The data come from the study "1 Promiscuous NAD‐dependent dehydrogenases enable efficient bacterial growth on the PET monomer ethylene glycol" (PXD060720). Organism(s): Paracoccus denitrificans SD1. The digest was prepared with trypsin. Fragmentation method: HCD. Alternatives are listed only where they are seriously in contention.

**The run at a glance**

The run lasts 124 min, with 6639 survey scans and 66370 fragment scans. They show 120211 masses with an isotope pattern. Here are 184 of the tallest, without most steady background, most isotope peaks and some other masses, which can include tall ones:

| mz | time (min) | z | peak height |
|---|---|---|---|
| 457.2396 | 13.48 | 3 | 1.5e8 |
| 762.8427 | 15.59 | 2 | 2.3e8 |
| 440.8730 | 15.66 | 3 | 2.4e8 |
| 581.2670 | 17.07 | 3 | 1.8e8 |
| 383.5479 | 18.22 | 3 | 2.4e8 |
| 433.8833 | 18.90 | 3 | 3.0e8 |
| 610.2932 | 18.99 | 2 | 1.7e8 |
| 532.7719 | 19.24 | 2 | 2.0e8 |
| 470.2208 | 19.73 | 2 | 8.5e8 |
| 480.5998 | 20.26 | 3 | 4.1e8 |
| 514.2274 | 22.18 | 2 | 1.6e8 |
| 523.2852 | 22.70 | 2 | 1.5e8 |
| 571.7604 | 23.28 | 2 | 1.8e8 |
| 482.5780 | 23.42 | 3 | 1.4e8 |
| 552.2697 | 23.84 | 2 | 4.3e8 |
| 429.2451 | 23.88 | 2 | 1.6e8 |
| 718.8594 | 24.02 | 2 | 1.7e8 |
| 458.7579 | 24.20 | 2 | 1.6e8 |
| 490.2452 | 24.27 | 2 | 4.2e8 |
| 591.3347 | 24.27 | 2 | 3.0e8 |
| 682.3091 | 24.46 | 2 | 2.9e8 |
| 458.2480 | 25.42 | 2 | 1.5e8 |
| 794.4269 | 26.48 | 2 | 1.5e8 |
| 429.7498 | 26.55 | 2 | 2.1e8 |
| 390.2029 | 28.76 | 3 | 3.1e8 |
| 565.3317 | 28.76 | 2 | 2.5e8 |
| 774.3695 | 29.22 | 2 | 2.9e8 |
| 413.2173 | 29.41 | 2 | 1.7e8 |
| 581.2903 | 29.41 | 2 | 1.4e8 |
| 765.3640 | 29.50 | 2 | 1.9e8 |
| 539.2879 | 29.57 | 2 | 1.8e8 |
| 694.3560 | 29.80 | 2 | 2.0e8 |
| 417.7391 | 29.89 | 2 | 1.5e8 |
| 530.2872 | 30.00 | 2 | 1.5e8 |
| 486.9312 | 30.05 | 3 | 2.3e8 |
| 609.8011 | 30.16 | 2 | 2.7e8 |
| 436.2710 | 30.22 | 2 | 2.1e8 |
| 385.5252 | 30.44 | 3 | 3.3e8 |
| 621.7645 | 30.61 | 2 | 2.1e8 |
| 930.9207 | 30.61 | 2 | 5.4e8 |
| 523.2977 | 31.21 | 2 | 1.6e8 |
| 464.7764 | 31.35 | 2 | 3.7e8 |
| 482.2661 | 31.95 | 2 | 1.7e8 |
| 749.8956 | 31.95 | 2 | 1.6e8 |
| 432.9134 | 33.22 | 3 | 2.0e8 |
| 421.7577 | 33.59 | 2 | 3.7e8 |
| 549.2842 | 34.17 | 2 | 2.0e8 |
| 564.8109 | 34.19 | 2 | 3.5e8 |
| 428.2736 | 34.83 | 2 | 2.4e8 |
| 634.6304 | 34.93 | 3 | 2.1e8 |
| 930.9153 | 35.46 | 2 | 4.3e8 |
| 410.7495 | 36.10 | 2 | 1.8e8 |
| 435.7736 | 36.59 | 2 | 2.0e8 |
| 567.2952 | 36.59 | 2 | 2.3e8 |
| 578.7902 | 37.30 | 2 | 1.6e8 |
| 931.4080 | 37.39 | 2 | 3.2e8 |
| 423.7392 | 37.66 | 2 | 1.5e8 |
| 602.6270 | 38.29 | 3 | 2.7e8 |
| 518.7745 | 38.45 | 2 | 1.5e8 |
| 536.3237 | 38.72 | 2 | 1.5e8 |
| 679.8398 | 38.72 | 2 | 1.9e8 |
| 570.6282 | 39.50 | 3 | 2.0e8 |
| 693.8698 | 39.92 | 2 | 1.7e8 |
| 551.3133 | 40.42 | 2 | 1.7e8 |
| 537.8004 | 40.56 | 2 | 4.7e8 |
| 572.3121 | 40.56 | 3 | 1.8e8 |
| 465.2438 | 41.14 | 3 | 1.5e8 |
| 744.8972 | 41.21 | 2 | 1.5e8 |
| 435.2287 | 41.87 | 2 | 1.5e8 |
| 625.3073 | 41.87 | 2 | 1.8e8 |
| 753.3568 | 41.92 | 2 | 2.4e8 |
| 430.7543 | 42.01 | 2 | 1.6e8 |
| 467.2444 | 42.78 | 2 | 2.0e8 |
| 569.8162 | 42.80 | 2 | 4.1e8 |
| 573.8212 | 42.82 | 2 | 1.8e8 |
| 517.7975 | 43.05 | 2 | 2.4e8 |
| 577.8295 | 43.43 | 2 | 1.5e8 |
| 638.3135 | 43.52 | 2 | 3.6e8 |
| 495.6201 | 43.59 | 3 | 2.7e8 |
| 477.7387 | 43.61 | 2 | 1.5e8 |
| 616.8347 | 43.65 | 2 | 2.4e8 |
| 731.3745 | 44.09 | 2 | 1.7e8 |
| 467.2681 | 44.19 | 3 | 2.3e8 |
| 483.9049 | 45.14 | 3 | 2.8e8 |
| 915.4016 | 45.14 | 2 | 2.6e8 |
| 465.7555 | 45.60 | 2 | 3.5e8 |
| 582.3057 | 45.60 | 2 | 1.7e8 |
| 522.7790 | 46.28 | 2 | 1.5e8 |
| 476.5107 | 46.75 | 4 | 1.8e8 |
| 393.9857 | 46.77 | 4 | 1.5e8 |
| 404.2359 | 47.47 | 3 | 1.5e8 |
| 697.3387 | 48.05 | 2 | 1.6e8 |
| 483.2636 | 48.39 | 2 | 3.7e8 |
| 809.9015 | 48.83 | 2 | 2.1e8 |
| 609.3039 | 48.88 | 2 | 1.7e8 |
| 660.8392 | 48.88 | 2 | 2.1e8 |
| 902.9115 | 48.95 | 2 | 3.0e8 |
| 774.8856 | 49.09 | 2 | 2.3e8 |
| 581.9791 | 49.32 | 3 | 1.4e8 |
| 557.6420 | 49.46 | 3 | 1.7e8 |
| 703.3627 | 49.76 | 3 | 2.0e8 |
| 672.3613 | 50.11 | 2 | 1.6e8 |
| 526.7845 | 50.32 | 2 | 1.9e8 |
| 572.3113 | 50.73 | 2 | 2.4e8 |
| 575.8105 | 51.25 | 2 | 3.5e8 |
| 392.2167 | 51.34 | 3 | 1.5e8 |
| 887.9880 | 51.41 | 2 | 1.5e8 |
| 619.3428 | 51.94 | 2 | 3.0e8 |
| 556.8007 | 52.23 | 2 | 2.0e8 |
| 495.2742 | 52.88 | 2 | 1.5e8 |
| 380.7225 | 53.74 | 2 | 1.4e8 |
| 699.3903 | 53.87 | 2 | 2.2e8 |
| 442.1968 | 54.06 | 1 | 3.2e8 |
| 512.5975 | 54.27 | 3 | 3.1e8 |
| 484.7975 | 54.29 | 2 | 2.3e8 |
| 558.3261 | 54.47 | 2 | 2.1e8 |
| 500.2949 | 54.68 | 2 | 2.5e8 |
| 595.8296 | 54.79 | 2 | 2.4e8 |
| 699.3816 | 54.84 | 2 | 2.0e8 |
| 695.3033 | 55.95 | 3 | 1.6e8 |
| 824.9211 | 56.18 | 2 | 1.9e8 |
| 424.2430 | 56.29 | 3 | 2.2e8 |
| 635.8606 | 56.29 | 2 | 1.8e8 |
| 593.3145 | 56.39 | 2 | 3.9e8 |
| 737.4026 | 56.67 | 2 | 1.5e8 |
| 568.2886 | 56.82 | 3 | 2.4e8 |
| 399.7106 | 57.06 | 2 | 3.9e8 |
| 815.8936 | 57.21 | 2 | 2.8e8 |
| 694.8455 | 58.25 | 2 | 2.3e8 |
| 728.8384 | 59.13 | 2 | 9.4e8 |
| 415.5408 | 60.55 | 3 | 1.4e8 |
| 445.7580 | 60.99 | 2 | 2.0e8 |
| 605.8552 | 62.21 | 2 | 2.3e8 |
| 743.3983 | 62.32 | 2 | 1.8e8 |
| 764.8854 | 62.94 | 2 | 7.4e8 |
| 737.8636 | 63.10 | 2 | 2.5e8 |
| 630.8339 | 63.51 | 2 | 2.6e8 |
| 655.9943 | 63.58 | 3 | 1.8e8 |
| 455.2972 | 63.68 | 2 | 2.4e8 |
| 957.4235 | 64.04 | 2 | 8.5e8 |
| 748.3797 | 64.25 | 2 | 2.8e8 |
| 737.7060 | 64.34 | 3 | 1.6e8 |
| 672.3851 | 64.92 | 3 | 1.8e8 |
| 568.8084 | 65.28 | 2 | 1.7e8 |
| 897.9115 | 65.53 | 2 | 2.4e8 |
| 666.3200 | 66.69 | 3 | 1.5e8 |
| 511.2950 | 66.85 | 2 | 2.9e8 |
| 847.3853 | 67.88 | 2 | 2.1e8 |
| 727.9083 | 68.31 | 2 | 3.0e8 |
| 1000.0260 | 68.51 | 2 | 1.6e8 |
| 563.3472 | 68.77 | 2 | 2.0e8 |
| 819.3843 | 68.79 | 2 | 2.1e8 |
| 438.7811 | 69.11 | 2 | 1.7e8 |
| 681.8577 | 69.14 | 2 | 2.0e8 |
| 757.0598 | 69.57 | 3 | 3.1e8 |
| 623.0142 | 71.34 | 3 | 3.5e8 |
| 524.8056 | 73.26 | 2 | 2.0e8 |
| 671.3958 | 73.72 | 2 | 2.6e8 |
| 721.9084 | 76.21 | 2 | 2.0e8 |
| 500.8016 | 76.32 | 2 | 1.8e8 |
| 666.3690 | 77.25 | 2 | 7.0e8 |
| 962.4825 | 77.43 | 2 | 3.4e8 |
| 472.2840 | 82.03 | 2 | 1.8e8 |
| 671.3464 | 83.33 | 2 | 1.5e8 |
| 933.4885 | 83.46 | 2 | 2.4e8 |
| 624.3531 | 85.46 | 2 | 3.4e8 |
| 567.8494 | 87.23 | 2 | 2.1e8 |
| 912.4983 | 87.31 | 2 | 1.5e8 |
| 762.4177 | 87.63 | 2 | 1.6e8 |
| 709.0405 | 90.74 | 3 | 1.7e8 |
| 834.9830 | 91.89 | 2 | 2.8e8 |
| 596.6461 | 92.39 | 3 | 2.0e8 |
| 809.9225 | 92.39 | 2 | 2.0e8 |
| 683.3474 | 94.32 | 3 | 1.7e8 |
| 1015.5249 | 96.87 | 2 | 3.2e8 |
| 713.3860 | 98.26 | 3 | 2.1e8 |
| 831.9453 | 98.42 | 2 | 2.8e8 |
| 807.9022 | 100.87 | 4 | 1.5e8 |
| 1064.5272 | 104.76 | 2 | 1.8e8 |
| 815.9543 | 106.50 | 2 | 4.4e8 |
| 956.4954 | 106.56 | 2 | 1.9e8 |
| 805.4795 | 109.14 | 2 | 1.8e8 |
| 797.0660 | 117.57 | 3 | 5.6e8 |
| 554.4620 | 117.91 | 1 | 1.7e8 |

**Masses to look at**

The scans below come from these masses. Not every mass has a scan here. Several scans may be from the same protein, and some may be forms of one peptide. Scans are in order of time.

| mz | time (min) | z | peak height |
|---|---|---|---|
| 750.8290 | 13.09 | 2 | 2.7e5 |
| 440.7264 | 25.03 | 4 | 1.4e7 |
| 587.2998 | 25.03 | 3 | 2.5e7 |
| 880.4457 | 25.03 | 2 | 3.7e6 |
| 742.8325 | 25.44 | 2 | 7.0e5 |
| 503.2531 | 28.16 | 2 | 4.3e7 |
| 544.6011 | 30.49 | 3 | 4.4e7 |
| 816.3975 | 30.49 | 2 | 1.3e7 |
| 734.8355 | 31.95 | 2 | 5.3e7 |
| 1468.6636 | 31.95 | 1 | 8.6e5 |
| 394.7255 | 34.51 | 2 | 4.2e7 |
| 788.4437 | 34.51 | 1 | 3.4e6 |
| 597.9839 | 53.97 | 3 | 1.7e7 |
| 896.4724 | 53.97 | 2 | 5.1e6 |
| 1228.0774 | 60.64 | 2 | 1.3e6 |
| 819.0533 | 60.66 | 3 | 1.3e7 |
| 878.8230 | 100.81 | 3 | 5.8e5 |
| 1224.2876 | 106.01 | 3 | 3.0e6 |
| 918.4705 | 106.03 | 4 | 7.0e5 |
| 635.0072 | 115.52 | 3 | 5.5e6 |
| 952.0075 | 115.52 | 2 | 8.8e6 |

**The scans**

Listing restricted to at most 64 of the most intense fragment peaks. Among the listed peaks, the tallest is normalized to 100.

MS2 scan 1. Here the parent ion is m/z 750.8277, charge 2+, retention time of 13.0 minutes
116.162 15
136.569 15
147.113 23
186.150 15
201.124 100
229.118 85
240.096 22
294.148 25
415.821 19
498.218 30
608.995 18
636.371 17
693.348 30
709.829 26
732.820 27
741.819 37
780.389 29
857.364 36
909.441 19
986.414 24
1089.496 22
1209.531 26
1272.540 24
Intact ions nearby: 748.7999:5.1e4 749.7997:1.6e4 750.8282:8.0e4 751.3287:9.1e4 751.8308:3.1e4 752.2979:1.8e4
Likeliest peptide: VETDM[Oxidation]ESGQTIM[Oxidation]K
Probability correct: 99%
From: Elongation factor G (fusA, A1B023)
Ions assigned:
147.11 → y1
201.12 → a2
229.12 → b2
294.15 → y2
741.82 → precursor-H2O 2+
780.39 → y7
909.44 → y8
1272.54 → y11

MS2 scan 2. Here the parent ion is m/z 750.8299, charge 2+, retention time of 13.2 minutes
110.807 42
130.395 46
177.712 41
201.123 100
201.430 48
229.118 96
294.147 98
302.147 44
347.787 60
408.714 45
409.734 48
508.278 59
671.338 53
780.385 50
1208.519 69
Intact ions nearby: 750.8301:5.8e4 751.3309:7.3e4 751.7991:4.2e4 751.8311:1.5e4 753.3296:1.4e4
The same precursor as scan 1 and at about the same time. The peaks in common include scan 1's b2, y2 and y7.
Likeliest peptide: VETDM[Oxidation]ESGQTIM[Oxidation]K
Probability correct: 90%
From: Elongation factor G (fusA, A1B023)
Ions assigned:
201.12 → a2
229.12 → b2
294.15 → y2
508.28 → y4
780.39 → y7

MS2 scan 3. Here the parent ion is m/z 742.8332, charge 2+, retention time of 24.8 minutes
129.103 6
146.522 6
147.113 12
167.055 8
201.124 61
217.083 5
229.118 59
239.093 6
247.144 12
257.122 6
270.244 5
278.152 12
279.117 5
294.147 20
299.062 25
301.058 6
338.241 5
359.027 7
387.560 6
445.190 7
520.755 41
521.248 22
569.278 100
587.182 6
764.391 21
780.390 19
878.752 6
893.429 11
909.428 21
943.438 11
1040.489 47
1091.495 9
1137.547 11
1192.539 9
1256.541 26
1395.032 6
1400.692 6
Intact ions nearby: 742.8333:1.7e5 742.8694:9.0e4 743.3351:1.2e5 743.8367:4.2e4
Relative to scan 1, this peptide measures about 15.99 Da lighter. Shared peaks include that scan's b2, y1, y2, y7 and y8. Shifted by that mass: that scan's y11 to 1256.54.
Likeliest peptide: VETDMESGQTIM[Oxidation]K
Probability correct: 90%
Other contenders: VETDM[Oxidation]ESGQTIMK, probability 5%
The peaks do not settle the modification site.
From: Elongation factor G (fusA, A1B023)
Ions assigned for the leading candidate:
129.10 → y1-H2O
147.11 → y1
201.12 → a2
217.08 → internal-TD
229.12 → b2
294.15 → y2
445.19 → b4
780.39 → y7
909.43 → y8
1040.49 → y9
1091.50 → y10-CH4SO
1256.54 → y11

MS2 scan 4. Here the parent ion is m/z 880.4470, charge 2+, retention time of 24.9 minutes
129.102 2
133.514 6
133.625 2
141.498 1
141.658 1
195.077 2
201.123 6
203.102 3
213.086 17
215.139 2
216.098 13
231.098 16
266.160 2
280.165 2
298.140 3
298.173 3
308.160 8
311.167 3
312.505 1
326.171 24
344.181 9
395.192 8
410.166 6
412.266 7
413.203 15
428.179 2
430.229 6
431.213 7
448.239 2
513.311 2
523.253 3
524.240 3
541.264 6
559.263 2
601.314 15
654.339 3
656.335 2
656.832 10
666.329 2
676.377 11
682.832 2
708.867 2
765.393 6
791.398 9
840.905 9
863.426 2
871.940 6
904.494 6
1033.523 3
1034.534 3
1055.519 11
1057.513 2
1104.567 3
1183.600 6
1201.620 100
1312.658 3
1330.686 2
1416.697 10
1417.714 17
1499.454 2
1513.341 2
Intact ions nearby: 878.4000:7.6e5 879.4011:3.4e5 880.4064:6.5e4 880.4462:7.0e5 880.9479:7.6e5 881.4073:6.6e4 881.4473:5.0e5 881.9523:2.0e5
Likeliest peptide: ETISQPAEIDYTHKK
Probability correct: 99%
From: Elongation factor G (fusA, A1B023)
Ions assigned:
129.10 → y1-H2O
201.12 → internal-IS
203.10 → a2
213.09 → b2-H2O
215.14 → internal-TI
216.10 → internal-SQ
231.10 → b2
266.16 → internal-HK
298.14 → internal-PAE
326.17 → b3-H2O
344.18 → b3
412.27 → y3
413.20 → b4-H2O
430.23 → internal-TISQ
431.21 → b4
513.31 → y4
541.26 → b5-H2O
559.26 → b5
601.31 → y10 2+
656.34 → b6
656.83 → y11-NH3 2+
676.38 → y5
708.87 → y12 2+
765.39 → y13 2+
791.40 → y6
871.94 → precursor-NH3 2+
904.49 → y7
1033.52 → y8
1034.53 → y8 13C
1104.57 → y9
1183.60 → y10-H2O
1201.62 → y10
1312.66 → y11-NH3
1416.70 → y12

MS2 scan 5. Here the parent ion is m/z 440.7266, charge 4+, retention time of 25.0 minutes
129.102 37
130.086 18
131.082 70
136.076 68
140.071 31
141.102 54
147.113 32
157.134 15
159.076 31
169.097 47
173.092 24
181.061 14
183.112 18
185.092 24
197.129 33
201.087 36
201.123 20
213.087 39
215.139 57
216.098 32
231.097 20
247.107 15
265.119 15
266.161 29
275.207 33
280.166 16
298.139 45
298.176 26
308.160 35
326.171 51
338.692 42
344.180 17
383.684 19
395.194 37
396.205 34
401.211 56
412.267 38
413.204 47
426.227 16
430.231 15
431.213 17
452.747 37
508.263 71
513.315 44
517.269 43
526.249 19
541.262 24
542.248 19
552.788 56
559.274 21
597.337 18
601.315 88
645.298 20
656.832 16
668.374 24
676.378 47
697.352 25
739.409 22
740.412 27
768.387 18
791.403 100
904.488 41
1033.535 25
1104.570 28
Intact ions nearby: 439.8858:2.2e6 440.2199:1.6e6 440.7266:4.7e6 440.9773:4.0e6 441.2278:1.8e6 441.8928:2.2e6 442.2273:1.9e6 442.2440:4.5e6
Same neutral mass as scan 4, in a different charge state and at about the same time. Shared peaks include that scan's y3, y4, y5, y6, y7, y8, y9 and y10 2+.
Likeliest peptide: ETISQPAEIDYTHKK
Probability correct: 99%
From: Elongation factor G (fusA, A1B023)
Ions assigned:
129.10 → y1-H2O
130.09 → y1-NH3
136.08 → Imm-Y
141.10 → internal-PA-CO
147.11 → y1
169.10 → internal-PA
173.09 → internal-AE-CO
183.11 → internal-IS-H2O
197.13 → internal-TI-H2O
201.09 → internal-AE
201.12 → internal-IS
213.09 → b2-H2O
215.14 → internal-TI
216.10 → internal-SQ
231.10 → b2
247.11 → internal-YT-H2O
265.12 → internal-YT
266.16 → internal-HK
275.21 → y2
298.14 → internal-PAE
326.17 → b3-H2O
338.69 → y5 2+
344.18 → b3
396.21 → y6 2+
401.21 → y10 3+
412.27 → y3
413.20 → b4-H2O
430.23 → internal-TISQ
431.21 → b4
452.75 → y7 2+
508.26 → y8-H2O 2+
513.32 → y4
517.27 → y8 2+
526.25 → internal-PAEID
541.26 → b5-H2O
542.25 → b5-NH3
552.79 → y9 2+
559.27 → b5
601.32 → y10 2+
656.83 → y11-NH3 2+
676.38 → y5
791.40 → y6
904.49 → y7
1033.54 → y8
1104.57 → y9

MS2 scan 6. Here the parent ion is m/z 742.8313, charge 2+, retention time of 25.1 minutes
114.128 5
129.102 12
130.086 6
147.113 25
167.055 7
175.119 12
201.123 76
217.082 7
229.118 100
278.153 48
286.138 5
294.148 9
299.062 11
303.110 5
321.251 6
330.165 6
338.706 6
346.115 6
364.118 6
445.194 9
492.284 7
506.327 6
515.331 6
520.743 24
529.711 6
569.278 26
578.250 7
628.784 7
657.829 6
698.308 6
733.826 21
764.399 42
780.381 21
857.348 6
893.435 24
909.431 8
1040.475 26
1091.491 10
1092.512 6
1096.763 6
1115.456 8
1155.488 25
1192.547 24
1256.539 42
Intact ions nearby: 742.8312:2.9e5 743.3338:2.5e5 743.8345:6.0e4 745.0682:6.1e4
Same precursor as scan 3 and at about the same time. A modification may sit on another residue here, which would move the fragments between the two sites. Shared peaks include that scan's b2, b4, y1, y9 and y11.
Likeliest peptide: VETDM[Oxidation]ESGQTIMK
Probability correct: 99%
From: Elongation factor G (fusA, A1B023)
Ions assigned:
129.10 → y1-H2O
130.09 → y1-NH3
147.11 → y1
201.12 → a2
217.08 → internal-TD
229.12 → b2
278.15 → y2
330.17 → b3
364.12 → internal-TDM[Oxidation]
445.19 → b4
492.28 → y4
520.74 → y9 2+
578.25 → y10 2+
628.78 → y11 2+
733.83 → precursor-H2O 2+
764.40 → y7
893.44 → y8
1040.48 → y9
1155.49 → y10
1192.55 → y11-CH4SO
1256.54 → y11

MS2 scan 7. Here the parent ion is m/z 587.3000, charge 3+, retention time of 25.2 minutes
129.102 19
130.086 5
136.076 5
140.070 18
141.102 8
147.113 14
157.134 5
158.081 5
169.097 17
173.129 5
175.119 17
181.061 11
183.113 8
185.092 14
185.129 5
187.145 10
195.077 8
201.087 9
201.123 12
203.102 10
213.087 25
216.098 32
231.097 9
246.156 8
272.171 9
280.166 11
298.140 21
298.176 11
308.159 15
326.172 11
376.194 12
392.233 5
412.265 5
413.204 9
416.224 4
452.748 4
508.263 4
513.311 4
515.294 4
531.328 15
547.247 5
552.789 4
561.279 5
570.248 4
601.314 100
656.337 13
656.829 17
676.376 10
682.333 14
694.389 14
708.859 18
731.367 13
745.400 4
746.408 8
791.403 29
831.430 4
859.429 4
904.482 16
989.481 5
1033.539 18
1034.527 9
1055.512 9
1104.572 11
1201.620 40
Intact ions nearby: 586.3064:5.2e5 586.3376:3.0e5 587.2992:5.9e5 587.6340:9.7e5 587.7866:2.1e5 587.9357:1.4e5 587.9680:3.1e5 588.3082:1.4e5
Same neutral mass as scan 5, at another charge and at about the same time. Shared peaks include scan 5's y5, y6, y7, y7 2+, y8, y9, y9 2+ and y10 2+.
Likeliest peptide: ETISQPAEIDYTHKK
Probability correct: 99%
From: Elongation factor G (fusA, A1B023)
Ions assigned:
129.10 → y1-H2O
130.09 → y1-NH3
136.08 → Imm-Y
141.10 → internal-PA-CO
147.11 → y1
169.10 → internal-PA
173.13 → internal-IS-CO
183.11 → internal-IS-H2O
201.09 → internal-AE
201.12 → internal-IS
203.10 → a2
213.09 → b2-H2O
216.10 → internal-SQ
231.10 → b2
298.14 → internal-PAE
326.17 → b3-H2O
412.27 → y3
413.20 → b4-H2O
452.75 → y7 2+
508.26 → y8-H2O 2+
513.31 → y4
552.79 → y9 2+
601.31 → y10 2+
656.83 → y11-NH3 2+
676.38 → y5
708.86 → y12 2+
791.40 → y6
904.48 → y7
1033.54 → y8
1104.57 → y9
1201.62 → y10

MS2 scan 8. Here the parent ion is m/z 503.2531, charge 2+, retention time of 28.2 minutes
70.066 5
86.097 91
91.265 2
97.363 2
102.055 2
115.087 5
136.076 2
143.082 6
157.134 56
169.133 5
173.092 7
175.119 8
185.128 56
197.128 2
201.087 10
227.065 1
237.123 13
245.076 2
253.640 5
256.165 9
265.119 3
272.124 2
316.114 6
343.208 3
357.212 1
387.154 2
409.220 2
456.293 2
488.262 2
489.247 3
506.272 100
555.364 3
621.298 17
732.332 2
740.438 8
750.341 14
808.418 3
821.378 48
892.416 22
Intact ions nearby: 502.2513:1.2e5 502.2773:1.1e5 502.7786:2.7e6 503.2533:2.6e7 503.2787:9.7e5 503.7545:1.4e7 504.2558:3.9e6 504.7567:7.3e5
Likeliest peptide: LAAEDPSFR
Probability correct: 99%
From: Elongation factor G (fusA, A1B023)
Ions assigned:
70.07 → Imm-P
86.10 → Imm-L/I
102.06 → Imm-E
115.09 → internal-AA-CO
143.08 → internal-AA
157.13 → a2
173.09 → internal-AE-CO
175.12 → y1
185.13 → b2
201.09 → internal-AE
227.07 → internal-ED-H2O
245.08 → internal-ED
253.64 → y4 2+
256.17 → b3
272.12 → internal-AAE
316.11 → internal-AED
387.15 → internal-AAED
409.22 → y3
488.26 → y4-H2O
489.25 → y4-NH3
506.27 → y4
621.30 → y5
732.33 → y6-H2O
750.34 → y6
821.38 → y7
892.42 → y8

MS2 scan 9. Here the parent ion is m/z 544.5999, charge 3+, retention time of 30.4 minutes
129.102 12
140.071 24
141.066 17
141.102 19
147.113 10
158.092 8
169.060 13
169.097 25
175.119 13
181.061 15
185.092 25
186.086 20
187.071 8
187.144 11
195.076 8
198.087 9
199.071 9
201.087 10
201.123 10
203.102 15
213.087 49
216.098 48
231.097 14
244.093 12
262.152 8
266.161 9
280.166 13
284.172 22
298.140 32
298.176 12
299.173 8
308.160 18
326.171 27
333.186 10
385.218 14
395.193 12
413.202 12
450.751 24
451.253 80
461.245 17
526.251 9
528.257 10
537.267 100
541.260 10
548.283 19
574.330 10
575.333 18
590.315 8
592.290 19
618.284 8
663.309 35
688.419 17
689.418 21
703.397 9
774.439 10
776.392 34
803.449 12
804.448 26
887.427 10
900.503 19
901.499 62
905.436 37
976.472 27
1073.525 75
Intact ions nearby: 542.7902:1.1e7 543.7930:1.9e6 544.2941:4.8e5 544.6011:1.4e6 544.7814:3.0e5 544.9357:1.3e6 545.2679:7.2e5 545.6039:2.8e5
Relative to scan 5, this peptide measures about 128.10 Da lighter. Shared peaks include that scan's b2 and y1. Moved by the same mass: that scan's y3 to 284.17 (y2 here), y4 to 385.22 (y3 here), y5 to 548.28 (y4 here), y6 to 663.31 (y5 here), y7 to 776.39 (y6 here).
Likeliest peptide: ETISQPAEIDYTHK
Probability correct: 99%
From: Elongation factor G (fusA, A1B023)
Ions assigned:
129.10 → y1-H2O
141.10 → internal-PA-CO
147.11 → y1
169.10 → internal-PA
198.09 → internal-SQ-H2O
201.09 → internal-AE
201.12 → internal-IS
203.10 → a2
213.09 → b2-H2O
216.10 → internal-SQ
231.10 → b2
266.16 → y2-H2O
284.17 → y2
298.14 → internal-PAE
326.17 → b3-H2O
385.22 → y3
413.20 → b4-H2O
526.25 → internal-PAEID
528.26 → y9-H2O 2+
537.27 → y9 2+
541.26 → b5-H2O
548.28 → y4
592.29 → y10-H2O 2+
663.31 → y5
776.39 → y6
887.43 → y7-H2O
905.44 → y7
976.47 → y8
1073.53 → y9
Probably mixed in: DAGAALASGDLK, charge 2, m/z 544.78; its peaks: b2 187.07, b3 244.09, y6 590.32, y7 703.40, y8 774.44

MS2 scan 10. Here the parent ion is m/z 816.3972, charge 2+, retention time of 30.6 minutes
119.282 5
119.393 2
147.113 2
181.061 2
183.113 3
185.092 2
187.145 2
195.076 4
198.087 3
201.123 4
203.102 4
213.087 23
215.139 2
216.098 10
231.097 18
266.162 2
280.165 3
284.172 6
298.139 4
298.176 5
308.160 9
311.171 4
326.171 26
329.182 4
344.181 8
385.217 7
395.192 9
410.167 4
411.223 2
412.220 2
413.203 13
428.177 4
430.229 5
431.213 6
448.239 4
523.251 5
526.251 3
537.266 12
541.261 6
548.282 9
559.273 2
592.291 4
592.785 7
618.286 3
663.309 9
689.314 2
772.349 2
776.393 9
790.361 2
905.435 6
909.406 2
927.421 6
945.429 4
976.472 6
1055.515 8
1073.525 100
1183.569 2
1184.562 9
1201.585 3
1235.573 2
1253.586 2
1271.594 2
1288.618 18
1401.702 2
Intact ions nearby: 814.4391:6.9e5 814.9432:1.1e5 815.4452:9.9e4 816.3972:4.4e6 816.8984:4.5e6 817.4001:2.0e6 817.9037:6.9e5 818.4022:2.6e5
Same neutral mass as scan 9, at another charge and at about the same time. The peaks in common include scan 9's y3, y4, y5, y6, y7, y8, y9 and y9 2+.
Likeliest peptide: ETISQPAEIDYTHK
Probability correct: 99%
From: Elongation factor G (fusA, A1B023)
Ions assigned:
147.11 → y1
183.11 → internal-IS-H2O
187.15 → internal-TI-CO
198.09 → internal-SQ-H2O
201.12 → internal-IS
203.10 → a2
213.09 → b2-H2O
215.14 → internal-TI
216.10 → internal-SQ
231.10 → b2
266.16 → y2-H2O
284.17 → y2
298.14 → internal-PAE
311.17 → internal-ISQ-H2O
326.17 → b3-H2O
329.18 → internal-ISQ
344.18 → b3
385.22 → y3
411.22 → internal-PAEI
413.20 → b4-H2O
430.23 → internal-TISQ
431.21 → b4
526.25 → internal-PAEID
537.27 → y9 2+
541.26 → b5-H2O
548.28 → y4
559.27 → b5
592.29 → y10-H2O 2+
592.79 → y10-NH3 2+
663.31 → y5
689.31 → internal-PAEIDY
776.39 → y6
905.44 → y7
976.47 → y8
1055.52 → y9-H2O
1073.53 → y9
1183.57 → y10-H2O
1184.56 → y10-NH3
1201.59 → y10
1271.59 → y11-NH3
1288.62 → y11
1401.70 → y12

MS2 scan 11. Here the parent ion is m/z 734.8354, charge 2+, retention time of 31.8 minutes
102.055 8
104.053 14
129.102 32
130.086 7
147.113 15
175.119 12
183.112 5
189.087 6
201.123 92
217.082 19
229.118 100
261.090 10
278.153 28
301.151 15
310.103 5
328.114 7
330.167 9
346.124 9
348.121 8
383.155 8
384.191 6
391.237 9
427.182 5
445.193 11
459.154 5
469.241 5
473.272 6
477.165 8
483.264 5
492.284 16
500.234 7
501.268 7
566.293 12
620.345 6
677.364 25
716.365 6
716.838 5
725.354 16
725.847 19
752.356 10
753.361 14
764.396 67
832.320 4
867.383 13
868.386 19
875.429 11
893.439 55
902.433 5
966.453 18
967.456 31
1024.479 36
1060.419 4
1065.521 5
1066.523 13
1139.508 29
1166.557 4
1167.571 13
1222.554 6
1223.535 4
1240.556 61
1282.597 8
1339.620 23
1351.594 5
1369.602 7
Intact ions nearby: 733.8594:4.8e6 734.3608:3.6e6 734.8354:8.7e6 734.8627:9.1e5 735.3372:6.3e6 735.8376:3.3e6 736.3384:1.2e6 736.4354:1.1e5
Against scan 6, the neutral mass is about 15.99 Da lighter. Recurring here: that scan's b2, b3, b4, y1, y2, y4, y7 and y8. Moved by the same mass: scan 6's y9 to 1024.48, y10 to 1139.51, y11 to 1240.56.
Likeliest peptide: VETDMESGQTIMK
Probability correct: 99%
From: Elongation factor G (fusA, A1B023)
Ions assigned:
102.06 → Imm-E
104.05 → Imm-M
129.10 → y1-H2O
130.09 → y1-NH3
147.11 → y1
189.09 → internal-TD-CO
201.12 → a2
217.08 → internal-TD
229.12 → b2
261.09 → internal-ME
278.15 → y2
328.11 → internal-ETD-H2O
330.17 → b3
346.12 → internal-ETD
348.12 → internal-TDM
391.24 → y3
427.18 → b4-H2O
445.19 → b4
477.17 → internal-ETDM
492.28 → y4
620.35 → y5
677.36 → y6
764.40 → y7
875.43 → y8-H2O
893.44 → y8
1024.48 → y9
1060.42 → b10-H2O
1139.51 → y10
1222.55 → y11-H2O
1223.54 → y11-NH3
1240.56 → y11
1351.59 → y12-H2O
1369.60 → y12
Probably mixed in: KGDTVVDADEYVR, charge 2, m/z 733.86; its peaks: y1 175.12, b3 301.15, b5 501.27, y4 566.29, y6 752.36, y7 867.38, y8 966.45, y9 1065.52

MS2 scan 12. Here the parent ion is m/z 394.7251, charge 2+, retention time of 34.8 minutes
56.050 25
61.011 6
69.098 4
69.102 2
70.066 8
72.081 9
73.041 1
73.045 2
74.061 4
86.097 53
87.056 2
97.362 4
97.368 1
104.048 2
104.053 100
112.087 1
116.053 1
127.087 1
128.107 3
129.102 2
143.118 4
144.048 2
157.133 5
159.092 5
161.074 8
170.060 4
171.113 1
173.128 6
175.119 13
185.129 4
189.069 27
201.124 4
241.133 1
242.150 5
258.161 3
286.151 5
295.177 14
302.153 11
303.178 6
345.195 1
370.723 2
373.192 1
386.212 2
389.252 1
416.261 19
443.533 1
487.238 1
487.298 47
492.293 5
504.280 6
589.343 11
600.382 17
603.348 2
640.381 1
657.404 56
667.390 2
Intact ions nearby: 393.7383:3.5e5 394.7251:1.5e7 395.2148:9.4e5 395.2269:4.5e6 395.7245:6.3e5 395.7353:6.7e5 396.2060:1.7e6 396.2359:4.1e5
Likeliest peptide: MGLALQR
Probability correct: 99%
From: Elongation factor G (fusA, A1B023)
Ions assigned:
86.10 → Imm-L/I
104.05 → Imm-M
112.09 → Imm-R-NH3
143.12 → internal-GL-CO
157.13 → internal-LA-CO
161.07 → a2
171.11 → internal-GL
175.12 → y1
185.13 → internal-LA
189.07 → b2
242.15 → internal-LQ
286.15 → y2-NH3
302.15 → b3
303.18 → y2
345.20 → a4
373.19 → b4
386.21 → precursor-NH3 2+
416.26 → y3
487.30 → y4
600.38 → y5
640.38 → y6-NH3
657.40 → y6

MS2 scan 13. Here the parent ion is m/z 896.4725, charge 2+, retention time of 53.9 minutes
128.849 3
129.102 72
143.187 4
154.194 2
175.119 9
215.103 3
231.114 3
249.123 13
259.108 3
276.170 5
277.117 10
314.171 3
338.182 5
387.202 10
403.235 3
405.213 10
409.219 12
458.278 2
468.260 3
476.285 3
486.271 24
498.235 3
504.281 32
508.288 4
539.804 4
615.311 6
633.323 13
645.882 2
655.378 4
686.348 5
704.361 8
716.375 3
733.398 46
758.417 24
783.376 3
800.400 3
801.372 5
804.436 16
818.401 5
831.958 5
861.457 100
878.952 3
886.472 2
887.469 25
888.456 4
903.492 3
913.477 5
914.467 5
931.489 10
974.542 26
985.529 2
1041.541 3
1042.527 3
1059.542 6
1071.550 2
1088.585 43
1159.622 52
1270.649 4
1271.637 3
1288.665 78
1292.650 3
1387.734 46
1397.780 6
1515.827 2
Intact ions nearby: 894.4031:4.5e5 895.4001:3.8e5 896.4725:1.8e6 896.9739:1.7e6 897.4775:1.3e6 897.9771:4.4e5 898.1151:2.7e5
Likeliest peptide: EFKVEANIGAPQVAYR
Probability correct: 99%
From: Elongation factor G (fusA, A1B023)
Ions assigned:
175.12 → y1
249.12 → a2
259.11 → b2-H2O
276.17 → internal-FK
277.12 → b2
338.18 → y2
387.20 → b3-H2O
405.21 → b3
409.22 → y3
476.29 → a4
486.27 → b4-H2O
504.28 → b4
508.29 → y4
615.31 → b5-H2O
633.32 → b5
686.35 → b6-H2O
704.36 → b6
716.38 → y6-NH3
733.40 → y6
758.42 → y14 2+
800.40 → b7-H2O
801.37 → b7-NH3
804.44 → y7
818.40 → b7
831.96 → y15 2+
861.46 → y8
887.47 → precursor-H2O 2+
903.49 → a8
913.48 → b8-H2O
914.47 → b8-NH3
931.49 → b8
974.54 → y9
1041.54 → b10-H2O
1042.53 → b10-NH3
1059.54 → b10
1071.55 → y10-NH3
1088.59 → y10
1159.62 → y11
1270.65 → y12-H2O
1271.64 → y12-NH3
1288.67 → y12
1387.73 → y13
1515.83 → y14

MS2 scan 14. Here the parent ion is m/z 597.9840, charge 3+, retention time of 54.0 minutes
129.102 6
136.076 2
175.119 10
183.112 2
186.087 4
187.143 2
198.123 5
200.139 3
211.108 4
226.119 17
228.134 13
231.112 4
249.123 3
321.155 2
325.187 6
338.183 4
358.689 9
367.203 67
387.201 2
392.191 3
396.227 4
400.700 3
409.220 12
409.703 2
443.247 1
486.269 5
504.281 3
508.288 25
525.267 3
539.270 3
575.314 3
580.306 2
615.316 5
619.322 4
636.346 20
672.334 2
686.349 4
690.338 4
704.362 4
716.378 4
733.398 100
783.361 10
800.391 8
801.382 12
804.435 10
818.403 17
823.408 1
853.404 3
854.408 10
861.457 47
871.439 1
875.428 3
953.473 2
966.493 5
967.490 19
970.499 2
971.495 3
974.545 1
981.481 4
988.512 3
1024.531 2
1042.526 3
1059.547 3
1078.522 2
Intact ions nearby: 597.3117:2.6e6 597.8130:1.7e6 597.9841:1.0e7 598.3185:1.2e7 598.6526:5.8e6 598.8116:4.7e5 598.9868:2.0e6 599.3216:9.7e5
Same neutral mass as scan 13, in a different charge state and at about the same time. Recurring here: that scan's y1, y2, y3, y4, y6, y7, y8 and y9.
Likeliest peptide: EFKVEANIGAPQVAYR
Probability correct: 99%
From: Elongation factor G (fusA, A1B023)
Ions assigned:
136.08 → Imm-Y
175.12 → y1
186.09 → internal-AN
198.12 → internal-PQ-CO
200.14 → internal-NI-CO
226.12 → internal-PQ
228.13 → internal-NI
249.12 → a2
321.16 → y2-NH3
325.19 → internal-PQV
338.18 → y2
358.69 → y6-NH3 2+
367.20 → y6 2+
387.20 → b3-H2O
392.19 → y3-NH3
396.23 → internal-APQV
400.70 → b7-H2O 2+
409.22 → y3
409.70 → b7 2+
486.27 → b4-H2O
504.28 → b4
508.29 → y4
615.32 → b5-H2O
619.32 → y5-NH3
636.35 → y5
686.35 → b6-H2O
704.36 → b6
716.38 → y6-NH3
733.40 → y6
800.39 → b7-H2O
801.38 → b7-NH3
804.44 → y7
818.40 → b7
861.46 → y8
970.50 → b9-H2O
971.50 → b9-H2O 13C
974.55 → y9
988.51 → b9
1042.53 → b10-NH3
1059.55 → b10

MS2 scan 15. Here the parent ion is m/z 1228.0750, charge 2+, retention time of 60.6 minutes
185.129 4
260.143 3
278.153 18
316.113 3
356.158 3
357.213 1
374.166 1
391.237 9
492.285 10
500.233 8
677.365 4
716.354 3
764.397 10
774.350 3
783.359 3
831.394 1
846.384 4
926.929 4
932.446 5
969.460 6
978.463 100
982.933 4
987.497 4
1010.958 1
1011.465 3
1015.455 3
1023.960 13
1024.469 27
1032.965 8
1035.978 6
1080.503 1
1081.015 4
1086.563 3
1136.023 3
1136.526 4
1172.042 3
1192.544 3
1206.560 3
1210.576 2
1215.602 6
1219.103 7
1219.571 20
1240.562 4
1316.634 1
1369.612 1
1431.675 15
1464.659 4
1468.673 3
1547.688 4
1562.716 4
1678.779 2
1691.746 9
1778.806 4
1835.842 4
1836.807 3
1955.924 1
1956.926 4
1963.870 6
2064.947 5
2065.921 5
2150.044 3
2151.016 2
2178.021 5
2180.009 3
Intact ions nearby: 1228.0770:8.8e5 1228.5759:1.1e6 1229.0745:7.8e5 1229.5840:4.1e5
Relative to scan 11, this peptide measures about 986.48 Da heavier. Shared peaks include that scan's y2, y3, y4, y6, y7, y9, y11 and y12. Moved by the same mass: scan 11's b2 to 1215.60 (b11 here), b3 to 1316.63 (b12 here), b4 to 1431.68 (b13 here).
Likeliest peptide: LAAEDPSFRVETDMESGQTIMK
Probability correct: 99%
From: Elongation factor G (fusA, A1B023)
Ions assigned:
185.13 → b2
260.14 → y2-H2O
278.15 → y2
316.11 → internal-AED
374.17 → internal-SGQT
391.24 → y3
492.29 → y4
500.23 → b5
677.37 → y6
716.35 → b13 2+
764.40 → y7
831.39 → b8
846.38 → b15 2+
969.46 → b9-H2O
978.46 → y17 2+
987.50 → b9
1023.96 → b19-H2O 2+
1024.47 → y9
1032.97 → b19 2+
1035.98 → y18 2+
1080.50 → b20-H2O 2+
1086.56 → b10
1136.02 → y20 2+
1136.53 → y20 2+ 13C
1215.60 → b11
1219.57 → precursor-NH3 2+
1240.56 → y11
1316.63 → b12
1369.61 → y12
1431.68 → b13
1468.67 → y13
1562.72 → b14
1691.75 → b15
1778.81 → b16
1835.84 → b17
1955.92 → y17
1963.87 → b18
2064.95 → b19
2178.02 → b20

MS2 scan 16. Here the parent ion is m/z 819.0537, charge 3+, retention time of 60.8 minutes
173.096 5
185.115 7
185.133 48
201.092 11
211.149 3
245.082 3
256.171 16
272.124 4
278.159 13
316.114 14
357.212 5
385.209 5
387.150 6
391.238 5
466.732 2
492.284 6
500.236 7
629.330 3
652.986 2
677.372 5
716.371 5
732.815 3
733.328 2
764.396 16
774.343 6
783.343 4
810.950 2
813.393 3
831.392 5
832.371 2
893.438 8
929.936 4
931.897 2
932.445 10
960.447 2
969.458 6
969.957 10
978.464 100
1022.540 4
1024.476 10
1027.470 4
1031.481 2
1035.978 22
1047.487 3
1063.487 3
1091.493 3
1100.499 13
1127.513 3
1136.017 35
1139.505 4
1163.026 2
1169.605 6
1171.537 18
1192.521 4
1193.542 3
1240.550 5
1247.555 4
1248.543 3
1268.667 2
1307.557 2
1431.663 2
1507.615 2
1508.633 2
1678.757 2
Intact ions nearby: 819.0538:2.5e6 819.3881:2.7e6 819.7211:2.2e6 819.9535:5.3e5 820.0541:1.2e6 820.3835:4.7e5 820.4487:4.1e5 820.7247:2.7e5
The same neutral mass as scan 15, at another charge and at about the same time. Recurring here: scan 15's y4, y6, y7, y9, y11, y17 2+, y18 2+ and y20 2+.
Likeliest peptide: LAAEDPSFRVETDMESGQTIMK
Probability correct: 99%
From: Elongation factor G (fusA, A1B023)
Ions assigned:
272.12 → internal-AAE
316.11 → internal-AED
357.21 → a4
385.21 → b4
387.15 → internal-AAED
391.24 → y3
492.28 → y4
500.24 → b5
677.37 → y6
716.37 → internal-PSFRVE
764.40 → y7
831.39 → b8
893.44 → y8
929.94 → y16 2+
969.46 → y17-H2O 2+
969.96 → y17-NH3 2+
978.46 → y17 2+
1024.48 → y9
1027.47 → y18-NH3 2+
1035.98 → y18 2+
1091.49 → y19-H2O 2+
1100.50 → y19 2+
1127.51 → y20-NH3 2+
1136.02 → y20 2+
1139.51 → y10
1163.03 → y21-NH3 2+
1171.54 → y21 2+
1240.55 → y11
1431.66 → b13

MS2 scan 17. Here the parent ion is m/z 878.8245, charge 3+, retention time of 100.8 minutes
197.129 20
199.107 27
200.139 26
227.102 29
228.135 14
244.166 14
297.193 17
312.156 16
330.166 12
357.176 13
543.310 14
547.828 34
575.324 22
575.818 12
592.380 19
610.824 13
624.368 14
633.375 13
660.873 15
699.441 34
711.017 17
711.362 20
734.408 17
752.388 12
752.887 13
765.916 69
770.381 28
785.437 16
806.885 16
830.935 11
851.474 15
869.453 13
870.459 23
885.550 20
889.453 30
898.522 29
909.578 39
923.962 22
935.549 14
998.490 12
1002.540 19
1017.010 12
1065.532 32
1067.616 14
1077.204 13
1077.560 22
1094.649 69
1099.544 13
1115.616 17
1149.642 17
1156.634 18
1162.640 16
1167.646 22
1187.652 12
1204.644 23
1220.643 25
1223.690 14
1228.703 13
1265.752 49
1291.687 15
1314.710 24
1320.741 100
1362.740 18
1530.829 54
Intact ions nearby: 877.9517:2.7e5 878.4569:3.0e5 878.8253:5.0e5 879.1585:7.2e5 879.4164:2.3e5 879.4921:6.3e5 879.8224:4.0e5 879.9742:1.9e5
Likeliest peptide: PAKPVVLETMTFPEPVIEIAVEPK
Probability correct: 90%
From: Elongation factor G (fusA, A1B023)
Ions assigned:
244.17 → y2
297.19 → b3
543.31 → y5
547.83 → y10 2+
575.32 → b11-H2O 2+
575.82 → b11-NH3 2+
592.38 → b6
660.87 → y12 2+
734.41 → y13 2+
785.44 → y7
898.52 → y8
935.55 → b9
1094.65 → y10
1149.64 → b11-H2O
1167.65 → b11
1187.65 → b22-NH3 2+
1223.69 → y11
1314.71 → b12
1320.74 → y12

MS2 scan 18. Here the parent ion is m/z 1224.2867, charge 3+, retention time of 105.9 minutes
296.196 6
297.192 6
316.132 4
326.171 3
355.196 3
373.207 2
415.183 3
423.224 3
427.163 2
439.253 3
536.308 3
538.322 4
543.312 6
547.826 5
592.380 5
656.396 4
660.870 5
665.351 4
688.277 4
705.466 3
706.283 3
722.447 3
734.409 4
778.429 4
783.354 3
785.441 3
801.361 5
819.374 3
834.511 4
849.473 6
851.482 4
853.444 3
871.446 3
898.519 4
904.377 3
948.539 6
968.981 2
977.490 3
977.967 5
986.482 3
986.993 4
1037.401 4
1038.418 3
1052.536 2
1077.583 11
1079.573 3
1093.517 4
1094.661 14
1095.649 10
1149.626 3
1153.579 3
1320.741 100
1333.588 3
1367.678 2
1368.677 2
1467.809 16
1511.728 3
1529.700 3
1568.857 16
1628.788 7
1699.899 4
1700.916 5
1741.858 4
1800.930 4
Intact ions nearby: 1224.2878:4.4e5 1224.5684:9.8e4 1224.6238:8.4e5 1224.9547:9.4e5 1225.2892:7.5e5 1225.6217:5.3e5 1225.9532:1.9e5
Relative to scan 17, this peptide measures about 1036.39 Da heavier. Recurring here: scan 17's y5, y7, y8, y10, y10 2+, y12, y12 2+ and y13 2+. Moved by the same mass: that scan's b3 to 1333.59 (b13 here), b6 to 1628.79 (b16 here).
Likeliest peptide: ETTTGDTLCDPAKPVVLETMTFPEPVIEIAVEPK
Probability correct: 90%
From: Elongation factor G (fusA, A1B023)
Ions assigned:
296.20 → internal-PVV
297.19 → internal-PAK
326.17 → internal-EPV
355.20 → y3-H2O
373.21 → y3
415.18 → b4-H2O
423.22 → internal-PEPV
439.25 → internal-EPVI
536.31 → internal-PEPVI
538.32 → internal-PVVLE
543.31 → y5
547.83 → y10 2+
592.38 → internal-PAKPVV
656.40 → y6
660.87 → y12 2+
665.35 → internal-PEPVIE
688.28 → b7-H2O
706.28 → b7
734.41 → y13 2+
785.44 → y7
801.36 → b8-H2O
819.37 → b8
871.45 → b17 2+
898.52 → y8
904.38 → b9-H2O
977.49 → b19-H2O 2+
977.97 → b19-NH3 2+
986.48 → b19 2+
1037.40 → b10
1093.52 → b21-H2O 2+
1094.66 → y10
1320.74 → y12
1333.59 → b13
1467.81 → y13
1511.73 → b15-H2O
1529.70 → b15
1568.86 → y14
1628.79 → b16
1699.90 → y15
1700.92 → y15 13C
1741.86 → b17
1800.93 → y16

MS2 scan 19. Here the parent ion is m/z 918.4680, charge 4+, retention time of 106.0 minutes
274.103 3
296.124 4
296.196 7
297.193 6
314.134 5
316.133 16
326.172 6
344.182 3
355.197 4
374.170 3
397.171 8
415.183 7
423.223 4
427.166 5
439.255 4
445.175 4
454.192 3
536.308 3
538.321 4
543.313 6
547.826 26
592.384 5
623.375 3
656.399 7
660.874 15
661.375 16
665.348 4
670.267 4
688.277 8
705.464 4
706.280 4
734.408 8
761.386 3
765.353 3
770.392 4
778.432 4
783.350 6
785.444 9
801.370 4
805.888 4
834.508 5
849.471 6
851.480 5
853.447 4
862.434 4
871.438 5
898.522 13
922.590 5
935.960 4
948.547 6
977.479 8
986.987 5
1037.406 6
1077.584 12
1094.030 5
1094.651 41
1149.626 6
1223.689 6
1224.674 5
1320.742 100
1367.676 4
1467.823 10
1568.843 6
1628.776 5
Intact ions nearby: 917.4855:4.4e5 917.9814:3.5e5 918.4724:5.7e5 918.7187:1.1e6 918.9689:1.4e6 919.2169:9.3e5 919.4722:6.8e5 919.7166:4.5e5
The same neutral mass as scan 18, at another charge and at about the same time. The peaks in common include scan 18's y8, y10, y10 2+, y12, y12 2+, y13, y13 2+ and y14.
Likeliest peptide: ETTTGDTLCDPAKPVVLETMTFPEPVIEIAVEPK
Probability correct: 90%
From: Elongation factor G (fusA, A1B023)
Ions assigned:
274.10 → internal-TGD
296.20 → internal-PVV
297.19 → internal-PAK
314.13 → b3-H2O
326.17 → internal-EPV
344.18 → internal-LET
355.20 → y3-H2O
374.17 → internal-FPE
415.18 → b4-H2O
423.22 → internal-PEPV
439.26 → internal-EPVI
536.31 → internal-PEPVI
538.32 → internal-PVVLE
543.31 → y5
547.83 → y10 2+
592.38 → internal-PAKPVV
623.38 → internal-PVIEIA
656.40 → y6
660.87 → y12 2+
661.38 → y12 2+ 13C
665.35 → internal-PEPVIE
688.28 → b7-H2O
706.28 → b7
734.41 → y13 2+
765.35 → b15 2+
785.44 → y7
801.37 → b8-H2O
805.89 → b16-H2O 2+
862.43 → b17-H2O 2+
871.44 → b17 2+
898.52 → y8
935.96 → b18 2+
977.48 → b19-H2O 2+
1037.41 → b10
1094.65 → y10
1223.69 → y11
1224.67 → y22-H2O 2+
1320.74 → y12
1467.82 → y13
1568.84 → y14
1628.78 → b16

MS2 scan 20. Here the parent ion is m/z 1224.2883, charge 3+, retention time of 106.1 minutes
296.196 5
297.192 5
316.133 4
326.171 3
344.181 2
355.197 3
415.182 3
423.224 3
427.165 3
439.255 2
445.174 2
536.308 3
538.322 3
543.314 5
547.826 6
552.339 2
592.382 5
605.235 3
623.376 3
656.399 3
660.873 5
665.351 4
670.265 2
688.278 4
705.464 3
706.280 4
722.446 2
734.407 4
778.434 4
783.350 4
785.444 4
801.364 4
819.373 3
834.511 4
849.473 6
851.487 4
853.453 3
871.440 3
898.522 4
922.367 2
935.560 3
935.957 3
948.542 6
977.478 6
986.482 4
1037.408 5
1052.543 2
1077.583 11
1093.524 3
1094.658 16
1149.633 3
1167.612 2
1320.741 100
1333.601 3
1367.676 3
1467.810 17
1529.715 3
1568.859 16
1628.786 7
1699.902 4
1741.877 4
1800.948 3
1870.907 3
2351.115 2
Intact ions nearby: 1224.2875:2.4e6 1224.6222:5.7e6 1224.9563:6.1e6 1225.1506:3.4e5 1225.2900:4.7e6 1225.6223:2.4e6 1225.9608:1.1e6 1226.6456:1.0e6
The same neutral mass as scan 19, at another charge and at about the same time. The peaks in common include that scan's y8, y10, y10 2+, y12, y12 2+, y13, y13 2+ and y14.
Likeliest peptide: ETTTGDTLCDPAKPVVLETMTFPEPVIEIAVEPK
Probability correct: 90%
From: Elongation factor G (fusA, A1B023)
Ions assigned:
296.20 → internal-PVV
297.19 → internal-PAK
326.17 → internal-EPV
344.18 → internal-LET
355.20 → y3-H2O
415.18 → b4-H2O
423.22 → internal-PEPV
439.26 → internal-EPVI
536.31 → internal-PEPVI
538.32 → internal-PVVLE
543.31 → y5
547.83 → y10 2+
552.34 → internal-PVIEI
592.38 → internal-PAKPVV
605.24 → b6
623.38 → internal-PVIEIA
656.40 → y6
660.87 → y12 2+
665.35 → internal-PEPVIE
688.28 → b7-H2O
734.41 → y13 2+
785.44 → y7
801.36 → b8-H2O
819.37 → b8
871.44 → b17 2+
898.52 → y8
935.96 → b18 2+
977.48 → b19-H2O 2+
986.48 → b19 2+
1037.41 → b10
1093.52 → b21-H2O 2+
1094.66 → y10
1320.74 → y12
1333.60 → b13
1467.81 → y13
1529.72 → b15
1568.86 → y14
1628.79 → b16
1699.90 → y15
1741.88 → b17
1800.95 → y16
1870.91 → b18
2351.12 → b22

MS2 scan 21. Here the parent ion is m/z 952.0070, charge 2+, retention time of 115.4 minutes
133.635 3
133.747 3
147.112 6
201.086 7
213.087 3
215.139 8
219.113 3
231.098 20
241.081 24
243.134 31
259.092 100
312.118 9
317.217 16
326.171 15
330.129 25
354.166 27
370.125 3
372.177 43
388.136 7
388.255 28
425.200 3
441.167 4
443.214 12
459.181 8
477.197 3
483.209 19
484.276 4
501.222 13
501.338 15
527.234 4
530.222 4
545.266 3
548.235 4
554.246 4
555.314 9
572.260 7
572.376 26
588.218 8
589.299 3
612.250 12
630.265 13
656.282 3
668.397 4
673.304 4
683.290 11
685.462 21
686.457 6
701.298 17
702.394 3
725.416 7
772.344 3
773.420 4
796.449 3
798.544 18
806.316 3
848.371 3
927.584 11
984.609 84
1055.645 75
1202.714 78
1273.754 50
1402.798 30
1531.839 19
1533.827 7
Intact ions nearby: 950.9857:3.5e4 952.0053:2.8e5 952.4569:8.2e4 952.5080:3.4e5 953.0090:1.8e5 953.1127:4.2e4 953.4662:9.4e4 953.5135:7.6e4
Likeliest peptide: EEIEEAFAGEIIALAGLK
Probability correct: 99%
From: Elongation factor G (fusA, A1B023)
Ions assigned:
147.11 → y1
201.09 → internal-EA
215.14 → internal-EI-CO
219.11 → internal-AF
231.10 → a2
241.08 → b2-H2O
243.13 → internal-EI
259.09 → b2
312.12 → internal-EEA-H2O
317.22 → y3
330.13 → internal-EEA
354.17 → b3-H2O
372.18 → b3
388.26 → y4
443.21 → internal-IEEA
477.20 → internal-EEAF
483.21 → b4-H2O
501.22 → b4
501.34 → y5
572.38 → y6
612.25 → b5-H2O
630.27 → b5
673.30 → a6
683.29 → b6-H2O
685.46 → y7
701.30 → b6
798.54 → y8
848.37 → b7
927.58 → y9
984.61 → y10
1055.65 → y11
1202.71 → y12
1273.75 → y13
1402.80 → y14
1531.84 → y15

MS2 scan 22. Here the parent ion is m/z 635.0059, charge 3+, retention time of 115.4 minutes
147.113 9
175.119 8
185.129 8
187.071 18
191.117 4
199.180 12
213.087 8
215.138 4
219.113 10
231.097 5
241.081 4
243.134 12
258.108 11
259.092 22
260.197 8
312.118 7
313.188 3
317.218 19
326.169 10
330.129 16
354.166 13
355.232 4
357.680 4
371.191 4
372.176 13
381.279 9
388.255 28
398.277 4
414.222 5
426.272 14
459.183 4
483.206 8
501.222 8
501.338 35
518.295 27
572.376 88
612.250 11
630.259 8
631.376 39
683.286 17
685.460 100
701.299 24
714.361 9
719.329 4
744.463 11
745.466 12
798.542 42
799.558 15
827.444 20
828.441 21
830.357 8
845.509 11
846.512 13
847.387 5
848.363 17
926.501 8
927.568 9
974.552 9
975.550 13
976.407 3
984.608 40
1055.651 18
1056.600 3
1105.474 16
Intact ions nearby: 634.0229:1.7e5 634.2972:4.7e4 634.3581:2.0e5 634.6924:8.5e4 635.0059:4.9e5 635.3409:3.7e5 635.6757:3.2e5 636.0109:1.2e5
The same neutral mass as scan 21, in a different charge state and at about the same time. Shared peaks include that scan's y3, y4, y5, y6, y7, y8, y10 and y11.
Likeliest peptide: EEIEEAFAGEIIALAGLK
Probability correct: 99%
From: Elongation factor G (fusA, A1B023)
Ions assigned:
147.11 → y1
185.13 → internal-IA
187.07 → internal-GE
191.12 → internal-AF-CO
215.14 → internal-EI-CO
219.11 → internal-AF
231.10 → a2
241.08 → b2-H2O
243.13 → internal-EI
258.11 → internal-AGE
259.09 → b2
260.20 → y2
312.12 → internal-EEA-H2O
313.19 → internal-ALAG
317.22 → y3
330.13 → internal-EEA
354.17 → b3-H2O
355.23 → internal-LAGL
371.19 → internal-AGEI
372.18 → b3
388.26 → y4
483.21 → b4-H2O
501.22 → b4
501.34 → y5
572.38 → y6
612.25 → b5-H2O
630.26 → b5
683.29 → b6-H2O
685.46 → y7
701.30 → b6
798.54 → y8
830.36 → b7-H2O
848.36 → b7
984.61 → y10
1055.65 → y11
1105.47 → b10

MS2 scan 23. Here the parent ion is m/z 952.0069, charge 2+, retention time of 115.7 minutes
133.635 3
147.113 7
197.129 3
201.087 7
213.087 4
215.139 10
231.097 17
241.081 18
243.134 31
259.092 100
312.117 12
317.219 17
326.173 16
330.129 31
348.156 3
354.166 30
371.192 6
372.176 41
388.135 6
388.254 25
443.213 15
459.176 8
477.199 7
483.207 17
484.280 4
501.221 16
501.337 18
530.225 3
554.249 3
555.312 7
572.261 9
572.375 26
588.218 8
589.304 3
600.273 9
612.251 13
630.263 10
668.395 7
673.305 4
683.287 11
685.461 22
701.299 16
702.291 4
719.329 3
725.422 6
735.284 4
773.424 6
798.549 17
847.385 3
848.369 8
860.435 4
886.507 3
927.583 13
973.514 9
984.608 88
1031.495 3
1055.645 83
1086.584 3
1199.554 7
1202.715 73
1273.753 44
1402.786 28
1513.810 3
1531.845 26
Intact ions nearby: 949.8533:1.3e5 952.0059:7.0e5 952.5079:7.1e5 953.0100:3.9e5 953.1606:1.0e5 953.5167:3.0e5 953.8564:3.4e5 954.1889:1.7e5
The same precursor as scan 21 and at about the same time. Recurring here: scan 21's y8, y9, y10, y11, y12, y13, y14 and y15.
Likeliest peptide: EEIEEAFAGEIIALAGLK
Probability correct: 99%
From: Elongation factor G (fusA, A1B023)
Ions assigned:
147.11 → y1
201.09 → internal-EA
215.14 → internal-EI-CO
231.10 → a2
241.08 → b2-H2O
243.13 → internal-EI
259.09 → b2
312.12 → internal-EEA-H2O
317.22 → y3
330.13 → internal-EEA
348.16 → internal-EAF
354.17 → b3-H2O
371.19 → internal-AGEI
372.18 → b3
388.25 → y4
443.21 → internal-IEEA
477.20 → internal-EEAF
483.21 → b4-H2O
501.22 → b4
501.34 → y5
572.38 → y6
612.25 → b5-H2O
630.26 → b5
673.31 → a6
683.29 → b6-H2O
685.46 → y7
701.30 → b6
798.55 → y8
848.37 → b7
927.58 → y9
984.61 → y10
1055.65 → y11
1202.72 → y12
1273.75 → y13
1402.79 → y14
1513.81 → y15-H2O
1531.85 → y15

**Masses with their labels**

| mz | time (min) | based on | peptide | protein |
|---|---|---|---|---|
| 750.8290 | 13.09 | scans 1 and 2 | VETDM[Oxidation]ESGQTIM[Oxidation]K | fusA |
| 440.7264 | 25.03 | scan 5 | ETISQPAEIDYTHKK | fusA |
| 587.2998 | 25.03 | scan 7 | ETISQPAEIDYTHKK | fusA |
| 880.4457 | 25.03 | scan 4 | ETISQPAEIDYTHKK | fusA |
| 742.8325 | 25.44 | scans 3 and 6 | VETDM[Oxidation]ESGQTIMK | fusA |
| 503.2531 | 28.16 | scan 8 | LAAEDPSFR | fusA |
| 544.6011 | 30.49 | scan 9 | ETISQPAEIDYTHK | fusA |
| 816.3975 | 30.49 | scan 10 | ETISQPAEIDYTHK | fusA |
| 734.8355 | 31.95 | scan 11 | VETDMESGQTIMK | fusA |
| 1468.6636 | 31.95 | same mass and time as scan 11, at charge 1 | VETDMESGQTIMK | fusA |
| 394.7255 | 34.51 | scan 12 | MGLALQR | fusA |
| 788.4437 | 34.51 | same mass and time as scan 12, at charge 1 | MGLALQR | fusA |
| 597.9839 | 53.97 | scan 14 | EFKVEANIGAPQVAYR | fusA |
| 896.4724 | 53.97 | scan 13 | EFKVEANIGAPQVAYR | fusA |
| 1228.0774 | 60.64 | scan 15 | LAAEDPSFRVETDMESGQTIMK | fusA |
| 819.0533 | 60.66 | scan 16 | LAAEDPSFRVETDMESGQTIMK | fusA |
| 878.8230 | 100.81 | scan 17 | PAKPVVLETMTFPEPVIEIAVEPK | fusA |
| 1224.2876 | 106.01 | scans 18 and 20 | ETTTGDTLCDPAKPVVLETMTFPEPVIEIAVEPK | fusA |
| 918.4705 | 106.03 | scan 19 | ETTTGDTLCDPAKPVVLETMTFPEPVIEIAVEPK | fusA |
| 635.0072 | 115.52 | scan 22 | EEIEEAFAGEIIALAGLK | fusA |
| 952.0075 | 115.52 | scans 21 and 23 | EEIEEAFAGEIIALAGLK | fusA |

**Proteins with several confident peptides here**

- Scans 1, 2, 3, 4, 5, 6, 7, 8, 9, 10, 11, 12, 13, 14, 15, 16, 17, 18, 19, 20, 21, 22 and 23: 10 peptides of Elongation factor G (fusA, A1B023). These scans cover residues 380-431, 439-467 and 484-514 of its 707 residues.